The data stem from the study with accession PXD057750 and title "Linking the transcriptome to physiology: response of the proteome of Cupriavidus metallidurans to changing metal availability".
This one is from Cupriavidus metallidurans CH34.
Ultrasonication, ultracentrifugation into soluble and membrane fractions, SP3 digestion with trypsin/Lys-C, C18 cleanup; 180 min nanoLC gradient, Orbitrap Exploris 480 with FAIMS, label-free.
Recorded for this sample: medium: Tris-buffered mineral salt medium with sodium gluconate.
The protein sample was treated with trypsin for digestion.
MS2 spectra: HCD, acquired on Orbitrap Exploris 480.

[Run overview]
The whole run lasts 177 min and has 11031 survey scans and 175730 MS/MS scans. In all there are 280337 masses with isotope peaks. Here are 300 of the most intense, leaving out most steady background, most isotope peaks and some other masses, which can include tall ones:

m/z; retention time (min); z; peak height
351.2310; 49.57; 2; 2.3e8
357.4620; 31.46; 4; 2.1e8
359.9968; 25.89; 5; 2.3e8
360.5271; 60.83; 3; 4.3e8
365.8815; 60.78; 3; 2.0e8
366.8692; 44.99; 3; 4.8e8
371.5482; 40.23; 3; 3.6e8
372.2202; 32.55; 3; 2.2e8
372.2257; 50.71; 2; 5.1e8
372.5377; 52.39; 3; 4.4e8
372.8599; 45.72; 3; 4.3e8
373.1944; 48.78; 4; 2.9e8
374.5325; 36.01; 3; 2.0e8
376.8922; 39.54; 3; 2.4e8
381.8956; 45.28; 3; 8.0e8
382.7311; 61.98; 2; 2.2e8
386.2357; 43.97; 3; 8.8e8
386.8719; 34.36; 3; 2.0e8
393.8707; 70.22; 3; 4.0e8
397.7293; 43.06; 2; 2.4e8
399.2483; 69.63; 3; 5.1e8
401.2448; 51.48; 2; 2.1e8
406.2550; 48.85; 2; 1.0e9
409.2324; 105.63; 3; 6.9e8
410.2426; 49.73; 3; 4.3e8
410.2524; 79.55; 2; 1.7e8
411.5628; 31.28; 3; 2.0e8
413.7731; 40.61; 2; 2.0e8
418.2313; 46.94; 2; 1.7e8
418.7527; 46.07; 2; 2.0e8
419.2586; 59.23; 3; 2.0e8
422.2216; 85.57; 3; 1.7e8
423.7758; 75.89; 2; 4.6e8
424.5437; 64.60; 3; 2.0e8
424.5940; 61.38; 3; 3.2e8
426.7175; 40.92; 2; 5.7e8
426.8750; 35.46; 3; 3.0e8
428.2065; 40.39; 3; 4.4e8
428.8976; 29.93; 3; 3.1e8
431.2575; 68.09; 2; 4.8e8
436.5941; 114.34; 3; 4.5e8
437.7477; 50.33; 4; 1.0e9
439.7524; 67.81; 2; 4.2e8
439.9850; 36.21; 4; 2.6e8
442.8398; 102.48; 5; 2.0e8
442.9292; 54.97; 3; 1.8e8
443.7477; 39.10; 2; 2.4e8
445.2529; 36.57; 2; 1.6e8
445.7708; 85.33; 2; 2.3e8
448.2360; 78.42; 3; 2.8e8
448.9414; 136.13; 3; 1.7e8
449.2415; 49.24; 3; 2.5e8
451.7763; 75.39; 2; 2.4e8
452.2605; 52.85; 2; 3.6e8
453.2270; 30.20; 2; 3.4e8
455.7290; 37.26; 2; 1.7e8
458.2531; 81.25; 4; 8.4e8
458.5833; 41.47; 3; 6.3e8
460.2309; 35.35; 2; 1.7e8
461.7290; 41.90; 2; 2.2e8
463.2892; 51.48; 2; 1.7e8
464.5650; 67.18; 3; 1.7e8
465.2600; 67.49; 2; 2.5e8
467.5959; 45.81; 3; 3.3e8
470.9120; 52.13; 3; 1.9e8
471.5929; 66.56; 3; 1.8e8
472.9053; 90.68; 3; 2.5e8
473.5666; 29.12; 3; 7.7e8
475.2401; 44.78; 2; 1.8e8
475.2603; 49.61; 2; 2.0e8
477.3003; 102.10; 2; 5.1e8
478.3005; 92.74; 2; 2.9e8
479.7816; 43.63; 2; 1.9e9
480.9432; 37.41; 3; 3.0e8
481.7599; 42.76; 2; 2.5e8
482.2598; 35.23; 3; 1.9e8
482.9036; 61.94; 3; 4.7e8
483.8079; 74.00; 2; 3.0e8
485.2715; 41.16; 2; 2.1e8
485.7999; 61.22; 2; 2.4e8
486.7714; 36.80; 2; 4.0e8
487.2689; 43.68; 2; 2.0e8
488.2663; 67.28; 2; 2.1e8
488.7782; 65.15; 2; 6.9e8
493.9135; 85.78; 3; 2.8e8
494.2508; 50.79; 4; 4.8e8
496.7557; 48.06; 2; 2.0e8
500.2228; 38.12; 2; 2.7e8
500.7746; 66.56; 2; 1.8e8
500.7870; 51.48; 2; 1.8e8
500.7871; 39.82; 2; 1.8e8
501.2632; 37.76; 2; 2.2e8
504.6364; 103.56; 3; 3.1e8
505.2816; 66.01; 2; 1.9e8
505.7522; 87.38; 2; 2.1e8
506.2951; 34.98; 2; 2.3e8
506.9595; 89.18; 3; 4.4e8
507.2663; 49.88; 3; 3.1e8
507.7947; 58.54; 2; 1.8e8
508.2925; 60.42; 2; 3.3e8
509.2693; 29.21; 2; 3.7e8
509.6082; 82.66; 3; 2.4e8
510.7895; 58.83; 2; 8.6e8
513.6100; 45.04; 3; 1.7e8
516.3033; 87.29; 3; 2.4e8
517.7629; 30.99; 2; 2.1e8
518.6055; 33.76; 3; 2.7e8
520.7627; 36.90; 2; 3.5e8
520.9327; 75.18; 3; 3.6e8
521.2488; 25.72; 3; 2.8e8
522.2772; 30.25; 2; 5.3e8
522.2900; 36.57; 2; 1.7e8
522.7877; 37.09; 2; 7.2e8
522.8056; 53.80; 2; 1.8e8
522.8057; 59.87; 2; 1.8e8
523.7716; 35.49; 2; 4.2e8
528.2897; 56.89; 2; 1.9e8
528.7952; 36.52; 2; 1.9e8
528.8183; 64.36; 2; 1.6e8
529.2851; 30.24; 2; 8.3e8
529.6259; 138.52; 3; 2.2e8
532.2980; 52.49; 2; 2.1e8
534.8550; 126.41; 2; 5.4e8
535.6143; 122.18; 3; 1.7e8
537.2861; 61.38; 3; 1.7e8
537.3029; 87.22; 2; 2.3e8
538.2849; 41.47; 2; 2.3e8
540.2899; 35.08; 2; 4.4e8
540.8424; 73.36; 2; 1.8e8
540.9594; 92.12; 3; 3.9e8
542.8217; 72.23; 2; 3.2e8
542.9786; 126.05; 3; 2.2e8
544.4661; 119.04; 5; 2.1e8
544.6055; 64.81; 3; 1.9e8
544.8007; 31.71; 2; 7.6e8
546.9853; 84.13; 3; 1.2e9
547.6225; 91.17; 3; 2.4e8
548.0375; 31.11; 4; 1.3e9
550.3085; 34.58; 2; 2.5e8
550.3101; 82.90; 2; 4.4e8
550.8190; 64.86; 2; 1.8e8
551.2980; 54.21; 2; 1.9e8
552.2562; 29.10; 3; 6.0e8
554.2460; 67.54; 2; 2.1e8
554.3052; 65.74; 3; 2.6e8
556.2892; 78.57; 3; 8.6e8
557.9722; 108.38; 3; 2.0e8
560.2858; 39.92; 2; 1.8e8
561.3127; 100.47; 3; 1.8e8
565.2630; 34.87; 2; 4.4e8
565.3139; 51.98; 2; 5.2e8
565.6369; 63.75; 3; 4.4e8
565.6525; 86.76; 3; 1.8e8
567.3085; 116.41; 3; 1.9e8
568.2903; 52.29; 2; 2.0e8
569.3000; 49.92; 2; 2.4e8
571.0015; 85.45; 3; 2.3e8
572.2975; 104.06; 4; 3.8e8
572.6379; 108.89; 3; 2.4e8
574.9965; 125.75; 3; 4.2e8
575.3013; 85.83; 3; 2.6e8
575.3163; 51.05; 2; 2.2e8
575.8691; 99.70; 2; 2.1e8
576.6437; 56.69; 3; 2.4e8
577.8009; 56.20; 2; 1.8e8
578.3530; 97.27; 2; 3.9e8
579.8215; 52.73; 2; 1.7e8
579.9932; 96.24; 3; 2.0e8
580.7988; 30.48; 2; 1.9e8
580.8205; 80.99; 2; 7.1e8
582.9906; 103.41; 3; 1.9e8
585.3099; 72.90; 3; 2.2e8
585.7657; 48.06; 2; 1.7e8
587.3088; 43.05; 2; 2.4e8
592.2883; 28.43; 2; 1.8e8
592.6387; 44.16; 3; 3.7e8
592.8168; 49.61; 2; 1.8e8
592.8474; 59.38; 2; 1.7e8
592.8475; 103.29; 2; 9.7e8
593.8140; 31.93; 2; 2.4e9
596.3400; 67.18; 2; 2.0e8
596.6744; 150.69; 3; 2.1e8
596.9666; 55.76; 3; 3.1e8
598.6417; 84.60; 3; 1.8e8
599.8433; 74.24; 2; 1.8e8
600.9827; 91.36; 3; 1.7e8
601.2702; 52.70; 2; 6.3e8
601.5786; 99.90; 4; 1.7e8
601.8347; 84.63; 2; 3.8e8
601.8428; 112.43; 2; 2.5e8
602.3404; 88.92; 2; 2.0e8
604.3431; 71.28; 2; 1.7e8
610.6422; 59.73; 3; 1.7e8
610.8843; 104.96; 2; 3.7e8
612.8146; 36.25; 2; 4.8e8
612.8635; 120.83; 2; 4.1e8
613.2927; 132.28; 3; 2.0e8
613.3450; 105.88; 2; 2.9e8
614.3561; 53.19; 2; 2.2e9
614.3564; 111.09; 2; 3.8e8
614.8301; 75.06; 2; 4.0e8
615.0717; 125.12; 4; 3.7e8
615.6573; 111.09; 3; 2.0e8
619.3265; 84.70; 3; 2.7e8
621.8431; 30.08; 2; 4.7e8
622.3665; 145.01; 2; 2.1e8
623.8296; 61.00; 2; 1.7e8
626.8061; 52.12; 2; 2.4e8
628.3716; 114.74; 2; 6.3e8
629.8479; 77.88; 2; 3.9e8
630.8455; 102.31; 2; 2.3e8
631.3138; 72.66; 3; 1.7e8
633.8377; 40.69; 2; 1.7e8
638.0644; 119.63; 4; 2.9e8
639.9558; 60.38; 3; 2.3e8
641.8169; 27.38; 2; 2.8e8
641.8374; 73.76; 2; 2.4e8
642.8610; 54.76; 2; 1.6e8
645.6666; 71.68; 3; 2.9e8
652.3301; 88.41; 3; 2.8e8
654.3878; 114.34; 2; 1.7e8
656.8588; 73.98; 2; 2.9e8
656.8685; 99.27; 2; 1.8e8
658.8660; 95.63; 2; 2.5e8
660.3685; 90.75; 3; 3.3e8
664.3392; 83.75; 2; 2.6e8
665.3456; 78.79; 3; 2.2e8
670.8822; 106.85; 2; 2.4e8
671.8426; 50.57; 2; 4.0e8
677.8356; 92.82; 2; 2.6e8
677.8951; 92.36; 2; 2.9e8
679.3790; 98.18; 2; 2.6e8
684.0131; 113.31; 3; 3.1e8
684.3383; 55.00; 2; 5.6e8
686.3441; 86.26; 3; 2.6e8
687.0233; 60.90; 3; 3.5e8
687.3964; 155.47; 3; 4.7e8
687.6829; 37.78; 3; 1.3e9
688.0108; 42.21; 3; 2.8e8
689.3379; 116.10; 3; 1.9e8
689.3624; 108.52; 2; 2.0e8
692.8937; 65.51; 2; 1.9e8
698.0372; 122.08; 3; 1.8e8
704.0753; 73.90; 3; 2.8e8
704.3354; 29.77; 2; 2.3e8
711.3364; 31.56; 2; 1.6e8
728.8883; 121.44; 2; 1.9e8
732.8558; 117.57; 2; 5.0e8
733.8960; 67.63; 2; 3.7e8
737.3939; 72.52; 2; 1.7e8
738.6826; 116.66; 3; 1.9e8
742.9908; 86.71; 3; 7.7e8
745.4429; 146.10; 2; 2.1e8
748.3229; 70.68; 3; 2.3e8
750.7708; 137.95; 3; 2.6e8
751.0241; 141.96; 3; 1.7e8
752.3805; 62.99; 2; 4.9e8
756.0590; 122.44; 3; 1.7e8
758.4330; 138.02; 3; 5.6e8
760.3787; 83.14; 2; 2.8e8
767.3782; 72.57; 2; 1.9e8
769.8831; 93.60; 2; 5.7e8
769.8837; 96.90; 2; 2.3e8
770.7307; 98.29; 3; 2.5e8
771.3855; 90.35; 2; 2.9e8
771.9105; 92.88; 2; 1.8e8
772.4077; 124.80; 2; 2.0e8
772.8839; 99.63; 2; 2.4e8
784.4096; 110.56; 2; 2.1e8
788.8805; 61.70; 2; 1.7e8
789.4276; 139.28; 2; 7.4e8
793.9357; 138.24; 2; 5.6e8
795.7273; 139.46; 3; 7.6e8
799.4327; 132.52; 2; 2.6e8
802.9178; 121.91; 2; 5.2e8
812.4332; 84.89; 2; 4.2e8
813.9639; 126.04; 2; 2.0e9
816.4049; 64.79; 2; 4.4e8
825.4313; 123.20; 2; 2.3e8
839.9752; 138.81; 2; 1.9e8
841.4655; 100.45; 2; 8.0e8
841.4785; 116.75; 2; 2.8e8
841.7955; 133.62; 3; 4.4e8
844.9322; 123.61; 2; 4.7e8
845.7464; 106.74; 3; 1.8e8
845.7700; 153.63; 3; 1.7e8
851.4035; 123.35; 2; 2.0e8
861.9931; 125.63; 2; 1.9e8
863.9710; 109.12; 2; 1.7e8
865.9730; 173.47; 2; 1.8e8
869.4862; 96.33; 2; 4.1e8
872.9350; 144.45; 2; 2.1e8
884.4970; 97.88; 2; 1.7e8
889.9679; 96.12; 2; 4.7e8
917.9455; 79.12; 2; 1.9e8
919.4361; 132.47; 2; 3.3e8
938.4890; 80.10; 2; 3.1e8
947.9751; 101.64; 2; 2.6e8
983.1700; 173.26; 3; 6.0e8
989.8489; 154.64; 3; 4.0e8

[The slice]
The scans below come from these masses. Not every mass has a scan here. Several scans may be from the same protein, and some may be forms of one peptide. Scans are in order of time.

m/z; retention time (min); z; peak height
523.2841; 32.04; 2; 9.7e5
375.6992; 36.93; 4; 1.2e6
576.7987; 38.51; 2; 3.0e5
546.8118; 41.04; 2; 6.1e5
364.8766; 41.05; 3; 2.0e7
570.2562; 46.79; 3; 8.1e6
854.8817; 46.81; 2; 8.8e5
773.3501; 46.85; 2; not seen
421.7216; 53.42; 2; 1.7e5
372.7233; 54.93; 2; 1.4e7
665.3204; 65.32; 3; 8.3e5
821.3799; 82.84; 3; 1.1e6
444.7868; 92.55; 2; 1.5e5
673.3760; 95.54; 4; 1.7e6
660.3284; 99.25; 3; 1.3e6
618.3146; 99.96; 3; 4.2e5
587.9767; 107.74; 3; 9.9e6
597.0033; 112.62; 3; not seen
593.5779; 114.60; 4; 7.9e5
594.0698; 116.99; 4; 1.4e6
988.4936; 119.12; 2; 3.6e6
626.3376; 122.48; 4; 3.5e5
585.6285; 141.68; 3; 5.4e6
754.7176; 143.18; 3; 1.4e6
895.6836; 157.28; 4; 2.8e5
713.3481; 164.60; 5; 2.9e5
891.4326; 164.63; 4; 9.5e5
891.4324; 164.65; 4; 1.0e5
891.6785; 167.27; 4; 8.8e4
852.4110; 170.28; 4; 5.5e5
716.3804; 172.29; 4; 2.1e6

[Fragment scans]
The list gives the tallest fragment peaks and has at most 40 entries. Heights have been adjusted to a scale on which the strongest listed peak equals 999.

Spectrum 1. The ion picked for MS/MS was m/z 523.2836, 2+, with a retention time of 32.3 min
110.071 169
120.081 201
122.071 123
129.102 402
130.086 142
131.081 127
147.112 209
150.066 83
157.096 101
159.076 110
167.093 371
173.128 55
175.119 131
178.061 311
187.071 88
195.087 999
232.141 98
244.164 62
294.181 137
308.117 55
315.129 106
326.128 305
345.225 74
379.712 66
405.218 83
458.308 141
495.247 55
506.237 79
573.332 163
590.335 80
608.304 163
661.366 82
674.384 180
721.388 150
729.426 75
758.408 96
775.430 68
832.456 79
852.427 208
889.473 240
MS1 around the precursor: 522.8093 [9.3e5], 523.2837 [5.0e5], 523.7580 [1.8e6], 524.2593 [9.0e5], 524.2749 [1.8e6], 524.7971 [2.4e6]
Assignments:
m/z 175.119: y(1)
m/z 590.335: y(5)
m/z 661.366: y(6)
m/z 758.408: y(7)
m/z 379.712: y(7)++
m/z 173.128: a(2)
Top hit: LSSPATLNSR, 0.65
Source protein: Trypsin (P00761, Sus scrofa), a common contaminant, if the peptide is right

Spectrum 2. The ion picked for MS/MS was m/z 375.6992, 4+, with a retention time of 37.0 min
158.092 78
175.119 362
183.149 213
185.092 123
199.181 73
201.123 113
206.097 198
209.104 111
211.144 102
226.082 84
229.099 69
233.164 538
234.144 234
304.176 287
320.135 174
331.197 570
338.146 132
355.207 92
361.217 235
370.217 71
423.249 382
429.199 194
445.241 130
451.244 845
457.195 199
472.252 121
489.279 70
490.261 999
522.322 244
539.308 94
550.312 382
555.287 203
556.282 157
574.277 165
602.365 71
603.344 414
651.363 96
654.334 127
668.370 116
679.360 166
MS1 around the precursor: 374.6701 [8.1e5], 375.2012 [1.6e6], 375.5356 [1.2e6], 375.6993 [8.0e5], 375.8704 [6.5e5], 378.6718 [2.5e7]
Assignments:
m/z 355.207: y(3)
m/z 555.287: y(5)
m/z 668.370: y(6)
m/z 338.146: b(3)
m/z 201.123: y(2)-NH3
m/z 320.135: b(3)-H2O
m/z 457.195: b(4)-H2O
m/z 229.099: b(4)-H2O++
Top hit: EAHHFPLLAEHAK, 0.75
Source protein: Chemotaxis protein methyltransferase (cheR, Q1LH13), if the peptide is right

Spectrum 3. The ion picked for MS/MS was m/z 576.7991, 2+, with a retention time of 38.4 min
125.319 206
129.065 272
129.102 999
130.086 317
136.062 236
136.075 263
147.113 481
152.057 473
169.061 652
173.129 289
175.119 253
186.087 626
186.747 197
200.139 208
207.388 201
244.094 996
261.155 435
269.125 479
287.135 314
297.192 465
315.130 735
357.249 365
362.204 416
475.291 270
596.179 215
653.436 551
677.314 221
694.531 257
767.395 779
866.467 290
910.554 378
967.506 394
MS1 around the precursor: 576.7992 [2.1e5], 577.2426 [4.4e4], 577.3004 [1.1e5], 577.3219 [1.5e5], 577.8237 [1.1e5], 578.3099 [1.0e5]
Assignments:
m/z 147.113: y(1)
m/z 261.155: y(2)
m/z 362.204: y(3)
m/z 475.291: y(4)
m/z 767.395: y(6)
m/z 866.467: y(7)
m/z 967.506: y(8)
m/z 186.087: b(2)
m/z 287.135: b(3)
m/z 129.102: y(1)-H2O
m/z 130.086: y(1)-NH3
m/z 169.061: b(2)-NH3
m/z 269.125: b(3)-H2O
m/z 136.075: imm. Y
Top hit: GQTVYELTNK, 0.99
Source protein: Chemotaxis protein methyltransferase (cheR, Q1LH13)

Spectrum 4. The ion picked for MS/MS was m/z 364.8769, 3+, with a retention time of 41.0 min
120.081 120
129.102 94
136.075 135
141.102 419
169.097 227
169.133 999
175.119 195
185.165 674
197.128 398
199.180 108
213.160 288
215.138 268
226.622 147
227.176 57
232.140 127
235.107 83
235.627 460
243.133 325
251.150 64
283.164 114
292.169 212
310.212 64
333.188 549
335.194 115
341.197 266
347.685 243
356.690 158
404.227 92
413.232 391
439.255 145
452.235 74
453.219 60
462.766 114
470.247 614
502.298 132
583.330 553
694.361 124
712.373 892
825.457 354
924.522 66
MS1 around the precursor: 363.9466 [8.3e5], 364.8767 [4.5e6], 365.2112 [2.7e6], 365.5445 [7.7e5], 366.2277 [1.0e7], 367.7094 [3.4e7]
Assignments:
m/z 175.119: y(1)
m/z 232.140: y(2)
m/z 333.188: y(3)
m/z 470.247: y(4)
m/z 235.627: y(4)++
m/z 583.330: y(5)
m/z 292.169: y(5)++
m/z 712.373: y(6)
m/z 356.690: y(6)++
m/z 825.457: y(7)
m/z 413.232: y(7)++
m/z 924.522: y(8)
m/z 462.766: y(8)++
m/z 341.197: y(9)+++
m/z 169.097: b(2)
m/z 452.235: y(4)-H2O
m/z 453.219: y(4)-NH3
m/z 226.622: y(4)-H2O++
m/z 283.164: y(5)-H2O++
m/z 694.361: y(6)-H2O
m/z 347.685: y(6)-H2O++
m/z 404.227: y(7)-H2O++
m/z 141.102: a(2)
m/z 169.133: int(PV-CO)
m/z 185.165: int(VI-CO)
m/z 197.128: int(PV)
m/z 213.160: int(VI)
m/z 215.138: int(IE-CO)
m/z 243.133: int(IE)
m/z 251.150: int(IH)
m/z 310.212: int(PVI)
m/z 439.255: int(PVIE)
Top hit: APVIEIHTGR, 0.99
Source protein: Pyridoxine 5'-phosphate synthase (pdxJ, Q1LKN4)

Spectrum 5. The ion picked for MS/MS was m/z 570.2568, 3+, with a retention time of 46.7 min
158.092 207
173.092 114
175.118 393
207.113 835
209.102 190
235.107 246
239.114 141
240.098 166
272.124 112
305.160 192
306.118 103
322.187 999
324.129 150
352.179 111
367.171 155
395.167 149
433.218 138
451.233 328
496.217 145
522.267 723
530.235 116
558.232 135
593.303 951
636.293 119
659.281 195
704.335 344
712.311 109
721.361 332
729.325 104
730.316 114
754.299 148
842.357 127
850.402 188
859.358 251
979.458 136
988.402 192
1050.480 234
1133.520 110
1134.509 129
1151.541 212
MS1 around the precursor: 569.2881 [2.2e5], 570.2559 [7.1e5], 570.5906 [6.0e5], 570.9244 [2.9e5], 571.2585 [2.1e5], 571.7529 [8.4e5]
Assignments:
m/z 175.118: y(1)
m/z 322.187: y(2)
m/z 451.233: y(3)
m/z 522.267: y(4)
m/z 593.303: y(5)
m/z 721.361: y(6)
m/z 850.402: y(7)
m/z 979.458: y(8)
m/z 1050.480: y(9)
m/z 1151.541: y(10)
m/z 235.107: b(2)
m/z 558.232: b(5)
m/z 659.281: b(6)
m/z 730.316: b(7)
m/z 859.358: b(8)
m/z 988.402: b(9)
m/z 158.092: y(1)-NH3
m/z 305.160: y(2)-NH3
m/z 433.218: y(3)-H2O
m/z 704.335: y(6)-NH3
m/z 352.179: y(6)-H2O++
m/z 1133.520: y(10)-H2O
m/z 1134.509: y(10)-NH3
m/z 636.293: y(11)-NH3++
m/z 729.325: y(13)-NH3++
m/z 712.311: b(7)-H2O
m/z 207.113: a(2)
m/z 530.235: a(5)
m/z 173.092: int(TA)
m/z 209.102: int(AH)
m/z 239.114: int(HT)
m/z 272.124: int(AAE)
m/z 324.129: int(DAH)
m/z 395.167: int(ADAH)
Top hit: YADAHTAEEQAAEFR, 0.99
Source protein: Pyridoxine 5'-phosphate synthase (pdxJ, Q1LKN4)

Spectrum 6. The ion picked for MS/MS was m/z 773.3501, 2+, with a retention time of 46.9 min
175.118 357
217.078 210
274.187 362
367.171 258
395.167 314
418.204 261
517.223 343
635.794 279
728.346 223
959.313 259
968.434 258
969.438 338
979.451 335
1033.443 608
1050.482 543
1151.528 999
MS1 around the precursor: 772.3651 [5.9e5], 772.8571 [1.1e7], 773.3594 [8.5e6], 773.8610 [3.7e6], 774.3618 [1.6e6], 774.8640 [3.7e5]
Relative to scan 5, the neutral mass is about 163.06 Da lighter. Recurring here: that scan's y(1), y(8), y(9) and y(10). Moved by the same mass: that scan's b(5) to 395.167 (b(4) here).
Assignments:
m/z 175.118: y(1)
m/z 979.451: y(8)
m/z 1050.482: y(9)
m/z 1151.528: y(10)
m/z 395.167: b(4)
m/z 635.794: y(11)-H2O++
m/z 367.171: a(4)
Top hit: ADAHTAEEQAAEFR, 0.90
Source protein: Pyridoxine 5'-phosphate synthase (pdxJ, Q1LKN4)

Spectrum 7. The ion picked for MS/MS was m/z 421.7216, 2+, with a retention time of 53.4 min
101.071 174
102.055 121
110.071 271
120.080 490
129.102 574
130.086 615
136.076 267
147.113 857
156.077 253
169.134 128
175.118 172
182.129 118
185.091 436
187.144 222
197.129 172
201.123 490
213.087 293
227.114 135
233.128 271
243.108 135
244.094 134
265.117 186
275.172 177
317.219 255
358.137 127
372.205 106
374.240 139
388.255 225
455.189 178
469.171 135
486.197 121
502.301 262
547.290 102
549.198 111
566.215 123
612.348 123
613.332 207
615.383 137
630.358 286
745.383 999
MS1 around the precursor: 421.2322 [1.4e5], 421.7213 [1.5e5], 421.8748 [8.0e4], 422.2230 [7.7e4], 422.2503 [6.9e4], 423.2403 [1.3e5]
Assignments: none
Top hit: not identified

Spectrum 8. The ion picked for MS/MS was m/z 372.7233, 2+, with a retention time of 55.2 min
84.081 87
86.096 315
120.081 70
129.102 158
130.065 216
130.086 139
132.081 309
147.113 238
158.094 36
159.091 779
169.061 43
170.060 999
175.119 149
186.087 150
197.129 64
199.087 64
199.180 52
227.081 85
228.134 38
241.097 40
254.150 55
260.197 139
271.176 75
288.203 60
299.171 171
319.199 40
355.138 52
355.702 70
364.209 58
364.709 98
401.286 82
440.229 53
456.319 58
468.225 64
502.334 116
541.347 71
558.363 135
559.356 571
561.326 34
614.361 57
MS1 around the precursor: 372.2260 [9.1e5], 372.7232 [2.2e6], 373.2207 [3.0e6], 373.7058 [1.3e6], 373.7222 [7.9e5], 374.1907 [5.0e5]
Assignments: none
Top hit: not identified

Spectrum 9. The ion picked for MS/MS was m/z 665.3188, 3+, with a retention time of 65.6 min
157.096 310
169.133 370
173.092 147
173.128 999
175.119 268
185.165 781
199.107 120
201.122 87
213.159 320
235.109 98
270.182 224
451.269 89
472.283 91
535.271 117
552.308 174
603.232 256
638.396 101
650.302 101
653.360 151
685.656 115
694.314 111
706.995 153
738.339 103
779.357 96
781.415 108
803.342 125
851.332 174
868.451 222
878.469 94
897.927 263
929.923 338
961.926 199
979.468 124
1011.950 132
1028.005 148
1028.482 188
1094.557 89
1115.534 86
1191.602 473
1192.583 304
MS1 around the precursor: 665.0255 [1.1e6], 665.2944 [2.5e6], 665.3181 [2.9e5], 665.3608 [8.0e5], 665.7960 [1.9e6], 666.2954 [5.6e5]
Assignments:
m/z 175.119: y(1)
m/z 451.269: y(3)
m/z 552.308: y(4)
m/z 653.360: y(5)
m/z 781.415: y(6)
m/z 868.451: y(7)
m/z 1094.557: y(9)
m/z 1191.602: y(10)
m/z 201.122: b(2)
m/z 803.342: b(7)
m/z 979.468: y(8)-H2O
m/z 173.128: a(2)
Top hit: SIC(+57.02)FSHAPPESQTTYLR, 0.99
Source protein: Transcriptional regulator, AraC family (Rmet_1732, Q1LML5)

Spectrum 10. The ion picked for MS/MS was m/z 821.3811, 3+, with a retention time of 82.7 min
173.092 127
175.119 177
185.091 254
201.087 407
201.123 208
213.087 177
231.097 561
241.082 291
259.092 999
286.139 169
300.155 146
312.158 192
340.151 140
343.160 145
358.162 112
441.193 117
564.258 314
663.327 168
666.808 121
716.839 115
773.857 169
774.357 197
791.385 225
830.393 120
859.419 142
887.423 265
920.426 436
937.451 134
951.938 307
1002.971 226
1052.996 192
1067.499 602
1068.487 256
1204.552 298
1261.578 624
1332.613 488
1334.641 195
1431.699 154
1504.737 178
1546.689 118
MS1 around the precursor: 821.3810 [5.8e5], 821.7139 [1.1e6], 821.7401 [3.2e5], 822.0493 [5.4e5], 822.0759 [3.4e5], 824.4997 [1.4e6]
Assignments:
m/z 175.119: y(1)
m/z 564.258: y(5)
m/z 663.327: y(6)
m/z 791.385: y(7)
m/z 920.426: y(8)
m/z 1067.499: y(9)
m/z 1204.552: y(10)
m/z 1261.578: y(11)
m/z 1332.613: y(12)
m/z 666.808: y(12)++
m/z 1431.699: y(13)
m/z 773.857: y(14)++
m/z 830.393: y(15)++
m/z 887.423: y(17)++
m/z 951.938: y(18)++
m/z 1052.996: y(20)++
m/z 259.092: b(2)
m/z 358.162: b(3)
m/z 774.357: y(7)-NH3
m/z 241.082: b(2)-H2O
m/z 340.151: b(3)-H2O
m/z 441.193: b(4)-H2O
m/z 231.097: a(2)
m/z 201.123: int(VT)
m/z 286.139: int(GLD)
m/z 343.160: int(GGLD)
Top hit: EEVTTEGGLDVAGHFEQVSAAC(+57.02)R, 0.99
Source protein: Pyridoxine 5'-phosphate synthase (pdxJ, Q1LKN4)

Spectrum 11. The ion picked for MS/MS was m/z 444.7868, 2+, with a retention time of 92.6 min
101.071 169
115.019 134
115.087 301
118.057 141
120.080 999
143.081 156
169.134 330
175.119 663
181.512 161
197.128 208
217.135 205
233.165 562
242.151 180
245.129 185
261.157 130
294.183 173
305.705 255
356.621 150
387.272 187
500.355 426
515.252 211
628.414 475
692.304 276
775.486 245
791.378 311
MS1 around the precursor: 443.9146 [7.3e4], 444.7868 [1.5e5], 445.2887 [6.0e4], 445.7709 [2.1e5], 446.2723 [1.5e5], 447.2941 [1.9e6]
Assignments:
m/z 175.119: y(1)
m/z 387.272: y(3)
m/z 500.355: y(4)
m/z 628.414: y(5)
m/z 775.486: y(6)
m/z 261.157: b(2)
m/z 233.165: a(2)
m/z 242.151: int(QI)
m/z 101.071: imm. Q
m/z 120.080: imm. F
Top hit: LFQILVR, 0.99
Source protein: Endolytic murein transglycosylase (yceG, Q1LMB8)

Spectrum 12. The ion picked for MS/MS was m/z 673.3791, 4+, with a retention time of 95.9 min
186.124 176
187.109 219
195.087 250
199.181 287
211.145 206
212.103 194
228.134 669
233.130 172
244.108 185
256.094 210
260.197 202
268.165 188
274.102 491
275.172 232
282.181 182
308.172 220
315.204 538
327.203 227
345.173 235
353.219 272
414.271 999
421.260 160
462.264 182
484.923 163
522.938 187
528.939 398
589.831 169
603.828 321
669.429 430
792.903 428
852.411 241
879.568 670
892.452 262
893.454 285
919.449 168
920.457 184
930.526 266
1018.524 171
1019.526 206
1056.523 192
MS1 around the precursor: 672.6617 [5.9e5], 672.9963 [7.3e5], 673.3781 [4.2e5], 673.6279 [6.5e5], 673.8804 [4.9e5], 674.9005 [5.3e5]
Assignments:
m/z 260.197: y(2)
m/z 414.271: y(4)
m/z 669.429: y(7)
m/z 879.568: y(9)
m/z 195.087: b(2)
m/z 308.172: b(3)
m/z 421.260: b(4)
m/z 603.828: b(12)++
m/z 792.903: b(15)++
m/z 528.939: b(15)+++
m/z 268.165: int(LPG)
m/z 282.181: int(PIA)
m/z 327.203: int(IVN)
m/z 353.219: int(PIAA)
Top hit: HGLIVNAGHGLHYTNVQPIAALPGIK, 0.90
Source protein: Pyridoxine 5'-phosphate synthase (pdxJ, Q1LKN4)

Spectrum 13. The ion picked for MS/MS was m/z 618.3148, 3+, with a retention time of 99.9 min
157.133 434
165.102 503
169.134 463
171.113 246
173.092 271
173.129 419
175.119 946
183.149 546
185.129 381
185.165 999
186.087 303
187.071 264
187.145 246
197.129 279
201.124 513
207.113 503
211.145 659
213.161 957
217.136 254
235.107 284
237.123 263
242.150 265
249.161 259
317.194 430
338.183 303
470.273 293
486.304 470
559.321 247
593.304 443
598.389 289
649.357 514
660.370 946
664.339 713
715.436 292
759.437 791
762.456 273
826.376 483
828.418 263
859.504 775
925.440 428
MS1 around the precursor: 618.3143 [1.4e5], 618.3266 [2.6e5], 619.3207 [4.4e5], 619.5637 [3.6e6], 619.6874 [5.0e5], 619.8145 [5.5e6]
Assignments: none
Top hit: not identified

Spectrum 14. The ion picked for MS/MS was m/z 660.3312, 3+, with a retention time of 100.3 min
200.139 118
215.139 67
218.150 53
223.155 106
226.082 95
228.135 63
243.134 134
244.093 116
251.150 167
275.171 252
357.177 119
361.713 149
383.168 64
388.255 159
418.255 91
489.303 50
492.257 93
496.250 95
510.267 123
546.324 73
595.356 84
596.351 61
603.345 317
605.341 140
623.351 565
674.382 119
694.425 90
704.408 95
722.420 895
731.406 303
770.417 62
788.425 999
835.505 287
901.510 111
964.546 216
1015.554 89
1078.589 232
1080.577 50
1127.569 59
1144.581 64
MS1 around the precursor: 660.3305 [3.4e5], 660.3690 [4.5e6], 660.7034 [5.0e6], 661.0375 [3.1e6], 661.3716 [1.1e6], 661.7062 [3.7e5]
Assignments: none
Top hit: none found
Part of the spectrum fits: HLGTTIVIENLGGAGGTIGAK, 3+, precursor 660.37. Ions: y(2) 218.150, b(2) 251.150, y(3) 275.171, y(4) 388.255, y(5) 489.303, b(5) 510.267, y(6) 546.324, y(7) 603.345, b(6) 623.351, y(8) 674.382, b(7) 722.420, y(9) 731.406, y(10) 788.425, b(8) 835.505, y(11) 901.510, b(9) 964.546, y(12) 1015.554, b(10) 1078.589

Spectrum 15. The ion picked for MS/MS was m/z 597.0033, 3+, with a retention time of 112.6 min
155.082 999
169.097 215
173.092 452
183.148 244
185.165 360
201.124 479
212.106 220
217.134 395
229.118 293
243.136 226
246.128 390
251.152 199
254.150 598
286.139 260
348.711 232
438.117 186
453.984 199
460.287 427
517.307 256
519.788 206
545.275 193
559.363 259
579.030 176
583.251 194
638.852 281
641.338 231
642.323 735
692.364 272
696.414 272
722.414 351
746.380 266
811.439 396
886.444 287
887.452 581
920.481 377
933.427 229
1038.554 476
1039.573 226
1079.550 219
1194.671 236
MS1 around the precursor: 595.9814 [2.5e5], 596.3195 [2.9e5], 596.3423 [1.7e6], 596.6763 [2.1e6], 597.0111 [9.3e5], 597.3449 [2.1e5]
Assignments:
m/z 460.287: y(4)
m/z 559.363: y(5)
m/z 696.414: y(6)
m/z 348.711: y(6)++
m/z 811.439: y(7)
m/z 519.788: y(9)++
m/z 1194.671: y(11)
m/z 155.082: b(2)
m/z 254.150: b(3)
m/z 692.364: b(14)-NH3++
m/z 286.139: int(DLG)
Top hit: PGVIDLGVNIDHVATLR, 0.99
Source protein: Pyridoxine 5'-phosphate synthase (pdxJ, Q1LKN4)

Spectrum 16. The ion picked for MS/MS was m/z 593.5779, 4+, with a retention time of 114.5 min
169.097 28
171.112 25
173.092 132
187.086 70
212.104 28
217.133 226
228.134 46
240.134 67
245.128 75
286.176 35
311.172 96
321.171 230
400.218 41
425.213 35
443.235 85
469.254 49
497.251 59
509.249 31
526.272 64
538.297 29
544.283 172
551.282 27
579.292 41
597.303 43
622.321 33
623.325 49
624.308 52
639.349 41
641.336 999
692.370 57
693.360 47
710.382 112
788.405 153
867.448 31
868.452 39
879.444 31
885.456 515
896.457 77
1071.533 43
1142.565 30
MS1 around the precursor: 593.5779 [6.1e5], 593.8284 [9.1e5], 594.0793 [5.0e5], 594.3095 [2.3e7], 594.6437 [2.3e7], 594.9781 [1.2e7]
Assignments:
m/z 469.254: b(4)
Top hit: IFHANPGVIDLGVNIDHVATLR, 0.60
Source protein: Pyridoxine 5'-phosphate synthase (pdxJ, Q1LKN4), if the peptide is right
Likely also present: TALNPAAAWPFPTGNRP, 3+, precursor 594.31. Ions: b(2) 173.092, b(3) 286.176, b(4) 400.218, y(4) 443.235, y(5) 544.283, b(7) 639.349, y(6) 641.336, b(8) 710.382, y(7) 788.405, y(8) 885.456, b(9) 896.457, y(9) 1071.533

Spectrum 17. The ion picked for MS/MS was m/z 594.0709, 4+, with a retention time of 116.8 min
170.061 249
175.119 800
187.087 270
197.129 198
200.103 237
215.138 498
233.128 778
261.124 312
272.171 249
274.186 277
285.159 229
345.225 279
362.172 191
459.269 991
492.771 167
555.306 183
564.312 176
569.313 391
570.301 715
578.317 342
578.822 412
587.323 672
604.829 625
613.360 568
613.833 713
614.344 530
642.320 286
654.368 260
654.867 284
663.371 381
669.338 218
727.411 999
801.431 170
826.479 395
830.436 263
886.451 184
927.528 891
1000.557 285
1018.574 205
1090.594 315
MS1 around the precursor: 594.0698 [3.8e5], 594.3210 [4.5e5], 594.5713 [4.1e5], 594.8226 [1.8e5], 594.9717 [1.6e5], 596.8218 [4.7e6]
Assignments:
m/z 175.119: y(1)
m/z 274.186: y(2)
m/z 345.225: y(3)
m/z 459.269: y(4)
m/z 587.323: y(5)
m/z 830.436: y(7)
m/z 1018.574: b(10)
m/z 578.317: b(11)++
m/z 613.833: b(12)++
m/z 663.371: b(13)++
m/z 570.301: y(5)-NH3
m/z 1000.557: b(10)-H2O
m/z 569.313: b(11)-H2O++
m/z 604.829: b(12)-H2O++
m/z 654.368: b(13)-H2O++
m/z 654.867: b(13)-NH3++
m/z 215.138: a(2)
m/z 578.822: b(11)++ isotope
Top hit: ELNIGHAIVAHAVFAGWQNAVR, 0.90
Source protein: Pyridoxine 5'-phosphate synthase (pdxJ, Q1LKN4)

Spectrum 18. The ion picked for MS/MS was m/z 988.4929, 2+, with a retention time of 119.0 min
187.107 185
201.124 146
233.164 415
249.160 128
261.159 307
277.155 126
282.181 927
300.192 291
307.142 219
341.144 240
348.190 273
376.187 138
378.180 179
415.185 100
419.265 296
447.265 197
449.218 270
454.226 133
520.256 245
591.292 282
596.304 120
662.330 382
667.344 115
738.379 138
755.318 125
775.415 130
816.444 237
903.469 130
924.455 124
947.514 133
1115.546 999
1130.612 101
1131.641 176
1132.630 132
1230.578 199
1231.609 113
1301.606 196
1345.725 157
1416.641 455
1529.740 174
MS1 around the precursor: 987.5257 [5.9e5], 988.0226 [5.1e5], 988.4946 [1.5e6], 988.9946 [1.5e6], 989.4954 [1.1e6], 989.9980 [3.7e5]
Assignments:
m/z 307.142: y(2)
m/z 378.180: y(3)
m/z 449.218: y(4)
m/z 520.256: y(5)
m/z 591.292: y(6)
m/z 662.330: y(7)
m/z 775.415: y(8)
m/z 903.469: y(9)
m/z 1115.546: y(11)
m/z 1230.578: y(12)
m/z 1301.606: y(13)
m/z 1416.641: y(14)
m/z 1529.740: y(15)
m/z 187.107: b(2)
m/z 300.192: b(3)
m/z 447.265: b(4)
m/z 282.181: b(3)-H2O
m/z 419.265: a(4)
m/z 201.124: int(SL)
m/z 233.164: int(LF-CO)
m/z 261.159: int(LF)
m/z 341.144: int(PDQ)
m/z 348.190: int(SLF)
m/z 376.187: int(FID)
m/z 415.185: int(IDAD)
m/z 454.226: int(PDQI)
m/z 596.304: int(PDQIAA)
Top hit: VSLFIDADPDQIAAAAAC(+57.02)K, 0.99
Source protein: Pyridoxine 5'-phosphate synthase (pdxJ, Q1LKN4)

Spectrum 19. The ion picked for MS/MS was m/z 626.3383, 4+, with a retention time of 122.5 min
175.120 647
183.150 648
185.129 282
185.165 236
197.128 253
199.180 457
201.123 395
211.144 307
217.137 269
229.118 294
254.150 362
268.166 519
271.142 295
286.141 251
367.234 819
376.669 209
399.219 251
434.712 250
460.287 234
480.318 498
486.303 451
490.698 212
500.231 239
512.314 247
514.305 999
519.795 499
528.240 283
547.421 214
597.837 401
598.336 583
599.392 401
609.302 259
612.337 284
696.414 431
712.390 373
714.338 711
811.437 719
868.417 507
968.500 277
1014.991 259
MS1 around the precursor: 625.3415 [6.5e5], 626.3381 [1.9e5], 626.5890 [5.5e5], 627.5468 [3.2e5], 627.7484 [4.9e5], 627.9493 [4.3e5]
Relative to scan 15, the neutral mass is about 713.34 Da heavier. The peaks in common include that scan's y(4), y(6), y(7) and y(9)++. Shifted by that mass: that scan's b(2) to 868.417 (b(8) here).
Assignments:
m/z 175.120: y(1)
m/z 460.287: y(4)
m/z 696.414: y(6)
m/z 811.437: y(7)
m/z 519.795: y(9)++
m/z 597.837: y(11)++
m/z 714.338: b(6)
m/z 868.417: b(8)
m/z 434.712: b(8)++
m/z 217.137: a(2)
m/z 254.150: int(PGV)
m/z 271.142: int(GVN)
m/z 286.141: int(DLG)
m/z 367.234: int(PGVI)
m/z 598.336: y(11)++ isotope
Top hit: MIFHANPGVIDLGVNIDHVATLR, 0.90
Source protein: Pyridoxine 5'-phosphate synthase (pdxJ, Q1LKN4)

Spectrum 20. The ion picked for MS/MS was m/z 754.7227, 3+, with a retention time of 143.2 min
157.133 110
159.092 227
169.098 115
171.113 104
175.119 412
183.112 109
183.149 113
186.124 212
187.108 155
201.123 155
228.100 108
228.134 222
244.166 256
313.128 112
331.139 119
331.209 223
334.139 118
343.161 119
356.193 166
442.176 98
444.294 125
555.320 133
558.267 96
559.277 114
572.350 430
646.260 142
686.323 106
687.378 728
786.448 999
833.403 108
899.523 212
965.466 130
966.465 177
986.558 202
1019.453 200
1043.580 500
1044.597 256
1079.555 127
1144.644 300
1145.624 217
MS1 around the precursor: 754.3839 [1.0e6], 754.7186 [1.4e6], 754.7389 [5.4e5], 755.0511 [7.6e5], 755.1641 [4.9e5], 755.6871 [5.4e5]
Assignments: none
Top hit: unknown

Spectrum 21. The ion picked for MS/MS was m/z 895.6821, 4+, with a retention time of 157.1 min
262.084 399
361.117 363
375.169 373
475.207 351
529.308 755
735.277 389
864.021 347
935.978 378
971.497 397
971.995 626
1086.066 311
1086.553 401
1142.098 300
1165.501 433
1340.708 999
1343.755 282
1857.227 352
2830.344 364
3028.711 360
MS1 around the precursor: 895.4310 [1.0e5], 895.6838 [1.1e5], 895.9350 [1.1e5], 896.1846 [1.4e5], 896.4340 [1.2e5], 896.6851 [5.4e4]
Assignments:
m/z 529.308: y(4)
m/z 1340.708: y(11)
m/z 935.978: y(15)++
m/z 971.497: y(16)++
m/z 1142.098: y(19)++
m/z 262.084: b(2)
m/z 375.169: b(3)
m/z 735.277: b(6)
m/z 1165.501: b(10)
m/z 361.117: int(EC(+57.02)A)
m/z 971.995: y(16)++ isotope
Top hit: M(+15.99)NLEC(+57.02)AITSEMLDIAC(+57.02)EIKPQDVC(+57.02)LVPEKR selected as M+1, 0.90
Source protein: Pyridoxine 5'-phosphate synthase (pdxJ, Q1LKN4)

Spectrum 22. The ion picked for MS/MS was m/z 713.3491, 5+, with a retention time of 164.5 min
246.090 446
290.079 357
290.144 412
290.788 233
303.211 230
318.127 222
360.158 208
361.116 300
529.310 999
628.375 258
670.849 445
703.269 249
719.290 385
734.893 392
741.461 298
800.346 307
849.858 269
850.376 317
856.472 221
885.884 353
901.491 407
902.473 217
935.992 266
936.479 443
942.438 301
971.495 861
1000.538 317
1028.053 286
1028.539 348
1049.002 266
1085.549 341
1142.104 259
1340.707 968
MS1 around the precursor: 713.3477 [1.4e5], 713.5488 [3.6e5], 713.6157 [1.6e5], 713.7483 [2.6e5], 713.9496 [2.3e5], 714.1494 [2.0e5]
Assignments:
m/z 303.211: y(2)
m/z 529.310: y(4)
m/z 628.375: y(5)
m/z 741.461: y(6)
m/z 901.491: y(7)
m/z 1340.707: y(11)
m/z 670.849: y(11)++
m/z 734.893: y(12)++
m/z 935.992: y(15)++
m/z 971.495: y(16)++
m/z 1028.053: y(17)++
m/z 1085.549: y(18)++
m/z 1142.104: y(19)++
m/z 246.090: b(2)
m/z 719.290: b(6)
m/z 290.079: int(EC(+57.02))
m/z 318.127: int(TSE)
m/z 360.158: int(MLD)
m/z 361.116: int(EC(+57.02)A)
Top hit: MNLEC(+57.02)AITSEMLDIAC(+57.02)EIKPQDVC(+57.02)LVPEKR, 0.90
Source protein: Pyridoxine 5'-phosphate synthase (pdxJ, Q1LKN4)

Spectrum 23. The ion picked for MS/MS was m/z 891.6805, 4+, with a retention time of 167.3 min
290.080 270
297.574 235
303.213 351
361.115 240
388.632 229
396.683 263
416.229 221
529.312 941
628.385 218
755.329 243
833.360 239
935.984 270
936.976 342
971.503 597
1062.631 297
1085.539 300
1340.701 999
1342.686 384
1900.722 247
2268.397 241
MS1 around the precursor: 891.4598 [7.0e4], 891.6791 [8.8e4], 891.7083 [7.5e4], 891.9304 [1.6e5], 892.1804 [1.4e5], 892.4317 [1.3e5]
Against scan 22, this peptide measures about 0.98 Da heavier. Shared peaks include that scan's y(2), y(4), y(5), y(11), y(15)++, y(16)++ and y(18)++.
Assignments:
m/z 303.213: y(2)
m/z 529.312: y(4)
m/z 628.385: y(5)
m/z 1340.701: y(11)
m/z 935.984: y(15)++
m/z 971.503: y(16)++
m/z 1085.539: y(18)++
m/z 833.360: b(7)
m/z 290.080: int(EC(+57.02))
Top hit: MN(+0.98)LEC(+57.02)AITSEMLDIAC(+57.02)EIKPQDVC(+57.02)LVPEKR, 0.80 / MNLEC(+57.02)AITSEMLDIAC(+57.02)EIKPQDVC(+57.02)LVPEKR selected as M+1, 0.10
The 1 Da shift has two readings: isotope or deamidation.
Source protein: Pyridoxine 5'-phosphate synthase (pdxJ, Q1LKN4)

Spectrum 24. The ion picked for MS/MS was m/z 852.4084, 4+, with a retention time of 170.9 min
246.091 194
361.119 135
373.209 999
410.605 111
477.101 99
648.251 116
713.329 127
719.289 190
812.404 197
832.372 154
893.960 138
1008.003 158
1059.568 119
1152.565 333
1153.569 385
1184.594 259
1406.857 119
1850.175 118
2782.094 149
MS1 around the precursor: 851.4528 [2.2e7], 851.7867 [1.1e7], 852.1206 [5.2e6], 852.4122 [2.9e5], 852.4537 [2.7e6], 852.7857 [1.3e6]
Compared with scan 22, the neutral mass is about 156.10 Da lighter. Recurring here: that scan's b(2) and b(6). Moved by the same mass: that scan's y(4) to 373.209 (y(3) here), y(11) to 1184.594 (y(10) here).
Assignments:
m/z 373.209: y(3)
m/z 1184.594: y(10)
m/z 246.091: b(2)
m/z 648.251: b(5)
m/z 719.289: b(6)
m/z 832.372: b(7)
m/z 361.119: int(EC(+57.02)A)
m/z 713.329: int(PQDVC(+57.02)L)
Top hit: MNLEC(+57.02)AITSEMLDIAC(+57.02)EIKPQDVC(+57.02)LVPEK, 0.60
Source protein: Pyridoxine 5'-phosphate synthase (pdxJ, Q1LKN4), if the peptide is right

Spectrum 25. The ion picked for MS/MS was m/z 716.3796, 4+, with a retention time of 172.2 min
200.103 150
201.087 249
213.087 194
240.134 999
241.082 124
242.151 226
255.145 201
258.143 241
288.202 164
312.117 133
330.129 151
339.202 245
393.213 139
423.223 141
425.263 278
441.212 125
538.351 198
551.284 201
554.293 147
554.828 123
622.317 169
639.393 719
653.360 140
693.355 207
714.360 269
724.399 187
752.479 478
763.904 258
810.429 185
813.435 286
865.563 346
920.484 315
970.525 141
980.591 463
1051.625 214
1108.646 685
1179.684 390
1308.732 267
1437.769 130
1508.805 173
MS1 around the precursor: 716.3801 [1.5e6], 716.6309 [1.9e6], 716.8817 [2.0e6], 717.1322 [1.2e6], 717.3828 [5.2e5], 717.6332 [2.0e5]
Assignments:
m/z 288.202: y(2)
m/z 425.263: y(3)
m/z 538.351: y(4)
m/z 639.393: y(5)
m/z 752.479: y(6)
m/z 865.563: y(7)
m/z 980.591: y(8)
m/z 1051.625: y(9)
m/z 1108.646: y(10)
m/z 554.828: y(10)++
m/z 1179.684: y(11)
m/z 1308.732: y(12)
m/z 1437.769: y(13)
m/z 1508.805: y(14)
m/z 258.143: b(3)
m/z 810.429: y(15)-NH3++
m/z 240.134: b(3)-H2O
m/z 200.103: int(QA)
m/z 201.087: int(AE)
m/z 213.087: int(PD)
m/z 242.151: int(IQ)
m/z 312.117: int(AEE-H2O)
m/z 330.129: int(AEE)
m/z 339.202: int(PIQ)
m/z 423.223: int(PDPI)
m/z 551.284: int(PDPIQ)
m/z 622.317: int(PDPIQA)
Top hit: GTVYPDPIQAALQAEEAGADLITLHLR, 0.99
Source protein: Pyridoxine 5'-phosphate synthase (pdxJ, Q1LKN4)
Likely also present: VVGDHPVSVALHTDVVVDVTVAVLGEHV, 4+, precursor 716.39. Ions: y(2) 255.145, y(4) 441.212, y(5) 554.293, y(6) 653.360, y(7) 724.399

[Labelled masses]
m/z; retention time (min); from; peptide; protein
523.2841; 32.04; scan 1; LSSPATLNSR (uncertain); Trypsin (P00761) of Sus scrofa, a contaminant, if the peptide is right
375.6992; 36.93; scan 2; EAHHFPLLAEHAK (uncertain); cheR, if the peptide is right
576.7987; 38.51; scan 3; GQTVYELTNK; cheR
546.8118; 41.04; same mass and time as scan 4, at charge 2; APVIEIHTGR; pdxJ
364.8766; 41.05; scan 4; APVIEIHTGR; pdxJ
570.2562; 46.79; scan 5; YADAHTAEEQAAEFR; pdxJ
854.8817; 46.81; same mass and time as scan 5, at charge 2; YADAHTAEEQAAEFR; pdxJ
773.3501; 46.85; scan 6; ADAHTAEEQAAEFR; pdxJ
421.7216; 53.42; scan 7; no label; -
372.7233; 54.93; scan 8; no label; -
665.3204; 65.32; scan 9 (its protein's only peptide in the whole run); SIC(+57.02)FSHAPPESQTTYLR; Transcriptional regulator, AraC family (Q1LML5) (rests on one peptide)
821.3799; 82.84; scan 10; EEVTTEGGLDVAGHFEQVSAAC(+57.02)R; pdxJ
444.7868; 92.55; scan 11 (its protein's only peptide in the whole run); LFQILVR; yceG (rests on one peptide)
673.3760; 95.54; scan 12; HGLIVNAGHGLHYTNVQPIAALPGIK; pdxJ
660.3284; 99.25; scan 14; no label; -
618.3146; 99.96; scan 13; no label; -
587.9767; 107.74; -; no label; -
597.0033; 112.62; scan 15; PGVIDLGVNIDHVATLR; pdxJ
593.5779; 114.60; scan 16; IFHANPGVIDLGVNIDHVATLR (uncertain); pdxJ, if the peptide is right
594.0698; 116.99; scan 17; ELNIGHAIVAHAVFAGWQNAVR; pdxJ
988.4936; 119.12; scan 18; VSLFIDADPDQIAAAAAC(+57.02)K; pdxJ
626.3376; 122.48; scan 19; MIFHANPGVIDLGVNIDHVATLR; pdxJ
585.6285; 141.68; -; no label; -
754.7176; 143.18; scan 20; no label; -
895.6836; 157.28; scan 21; M(+15.99)NLEC(+57.02)AITSEMLDIAC(+57.02)EIKPQDVC(+57.02)LVPEKR selected as M+1; pdxJ
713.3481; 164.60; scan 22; MNLEC(+57.02)AITSEMLDIAC(+57.02)EIKPQDVC(+57.02)LVPEKR; pdxJ
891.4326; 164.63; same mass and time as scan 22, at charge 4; MNLEC(+57.02)AITSEMLDIAC(+57.02)EIKPQDVC(+57.02)LVPEKR; pdxJ
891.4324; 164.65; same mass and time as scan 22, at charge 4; MNLEC(+57.02)AITSEMLDIAC(+57.02)EIKPQDVC(+57.02)LVPEKR; pdxJ
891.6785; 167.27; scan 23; MN(+0.98)LEC(+57.02)AITSEMLDIAC(+57.02)EIKPQDVC(+57.02)LVPEKR (uncertain); pdxJ
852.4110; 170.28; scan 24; MNLEC(+57.02)AITSEMLDIAC(+57.02)EIKPQDVC(+57.02)LVPEK (uncertain); pdxJ, if the peptide is right
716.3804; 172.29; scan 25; GTVYPDPIQAALQAEEAGADLITLHLR; pdxJ

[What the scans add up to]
- Scans 4, 5, 6, 10, 12, 15, 17, 18, 19, 21, 22, 23 and 25: 11 peptides of Pyridoxine 5'-phosphate synthase (pdxJ, Q1LKN4). These scans cover residues 1-23, 27-53, 75-127, 136-179 and 191-238 of its 260 residues. Scans 16 and 24 may belong here too.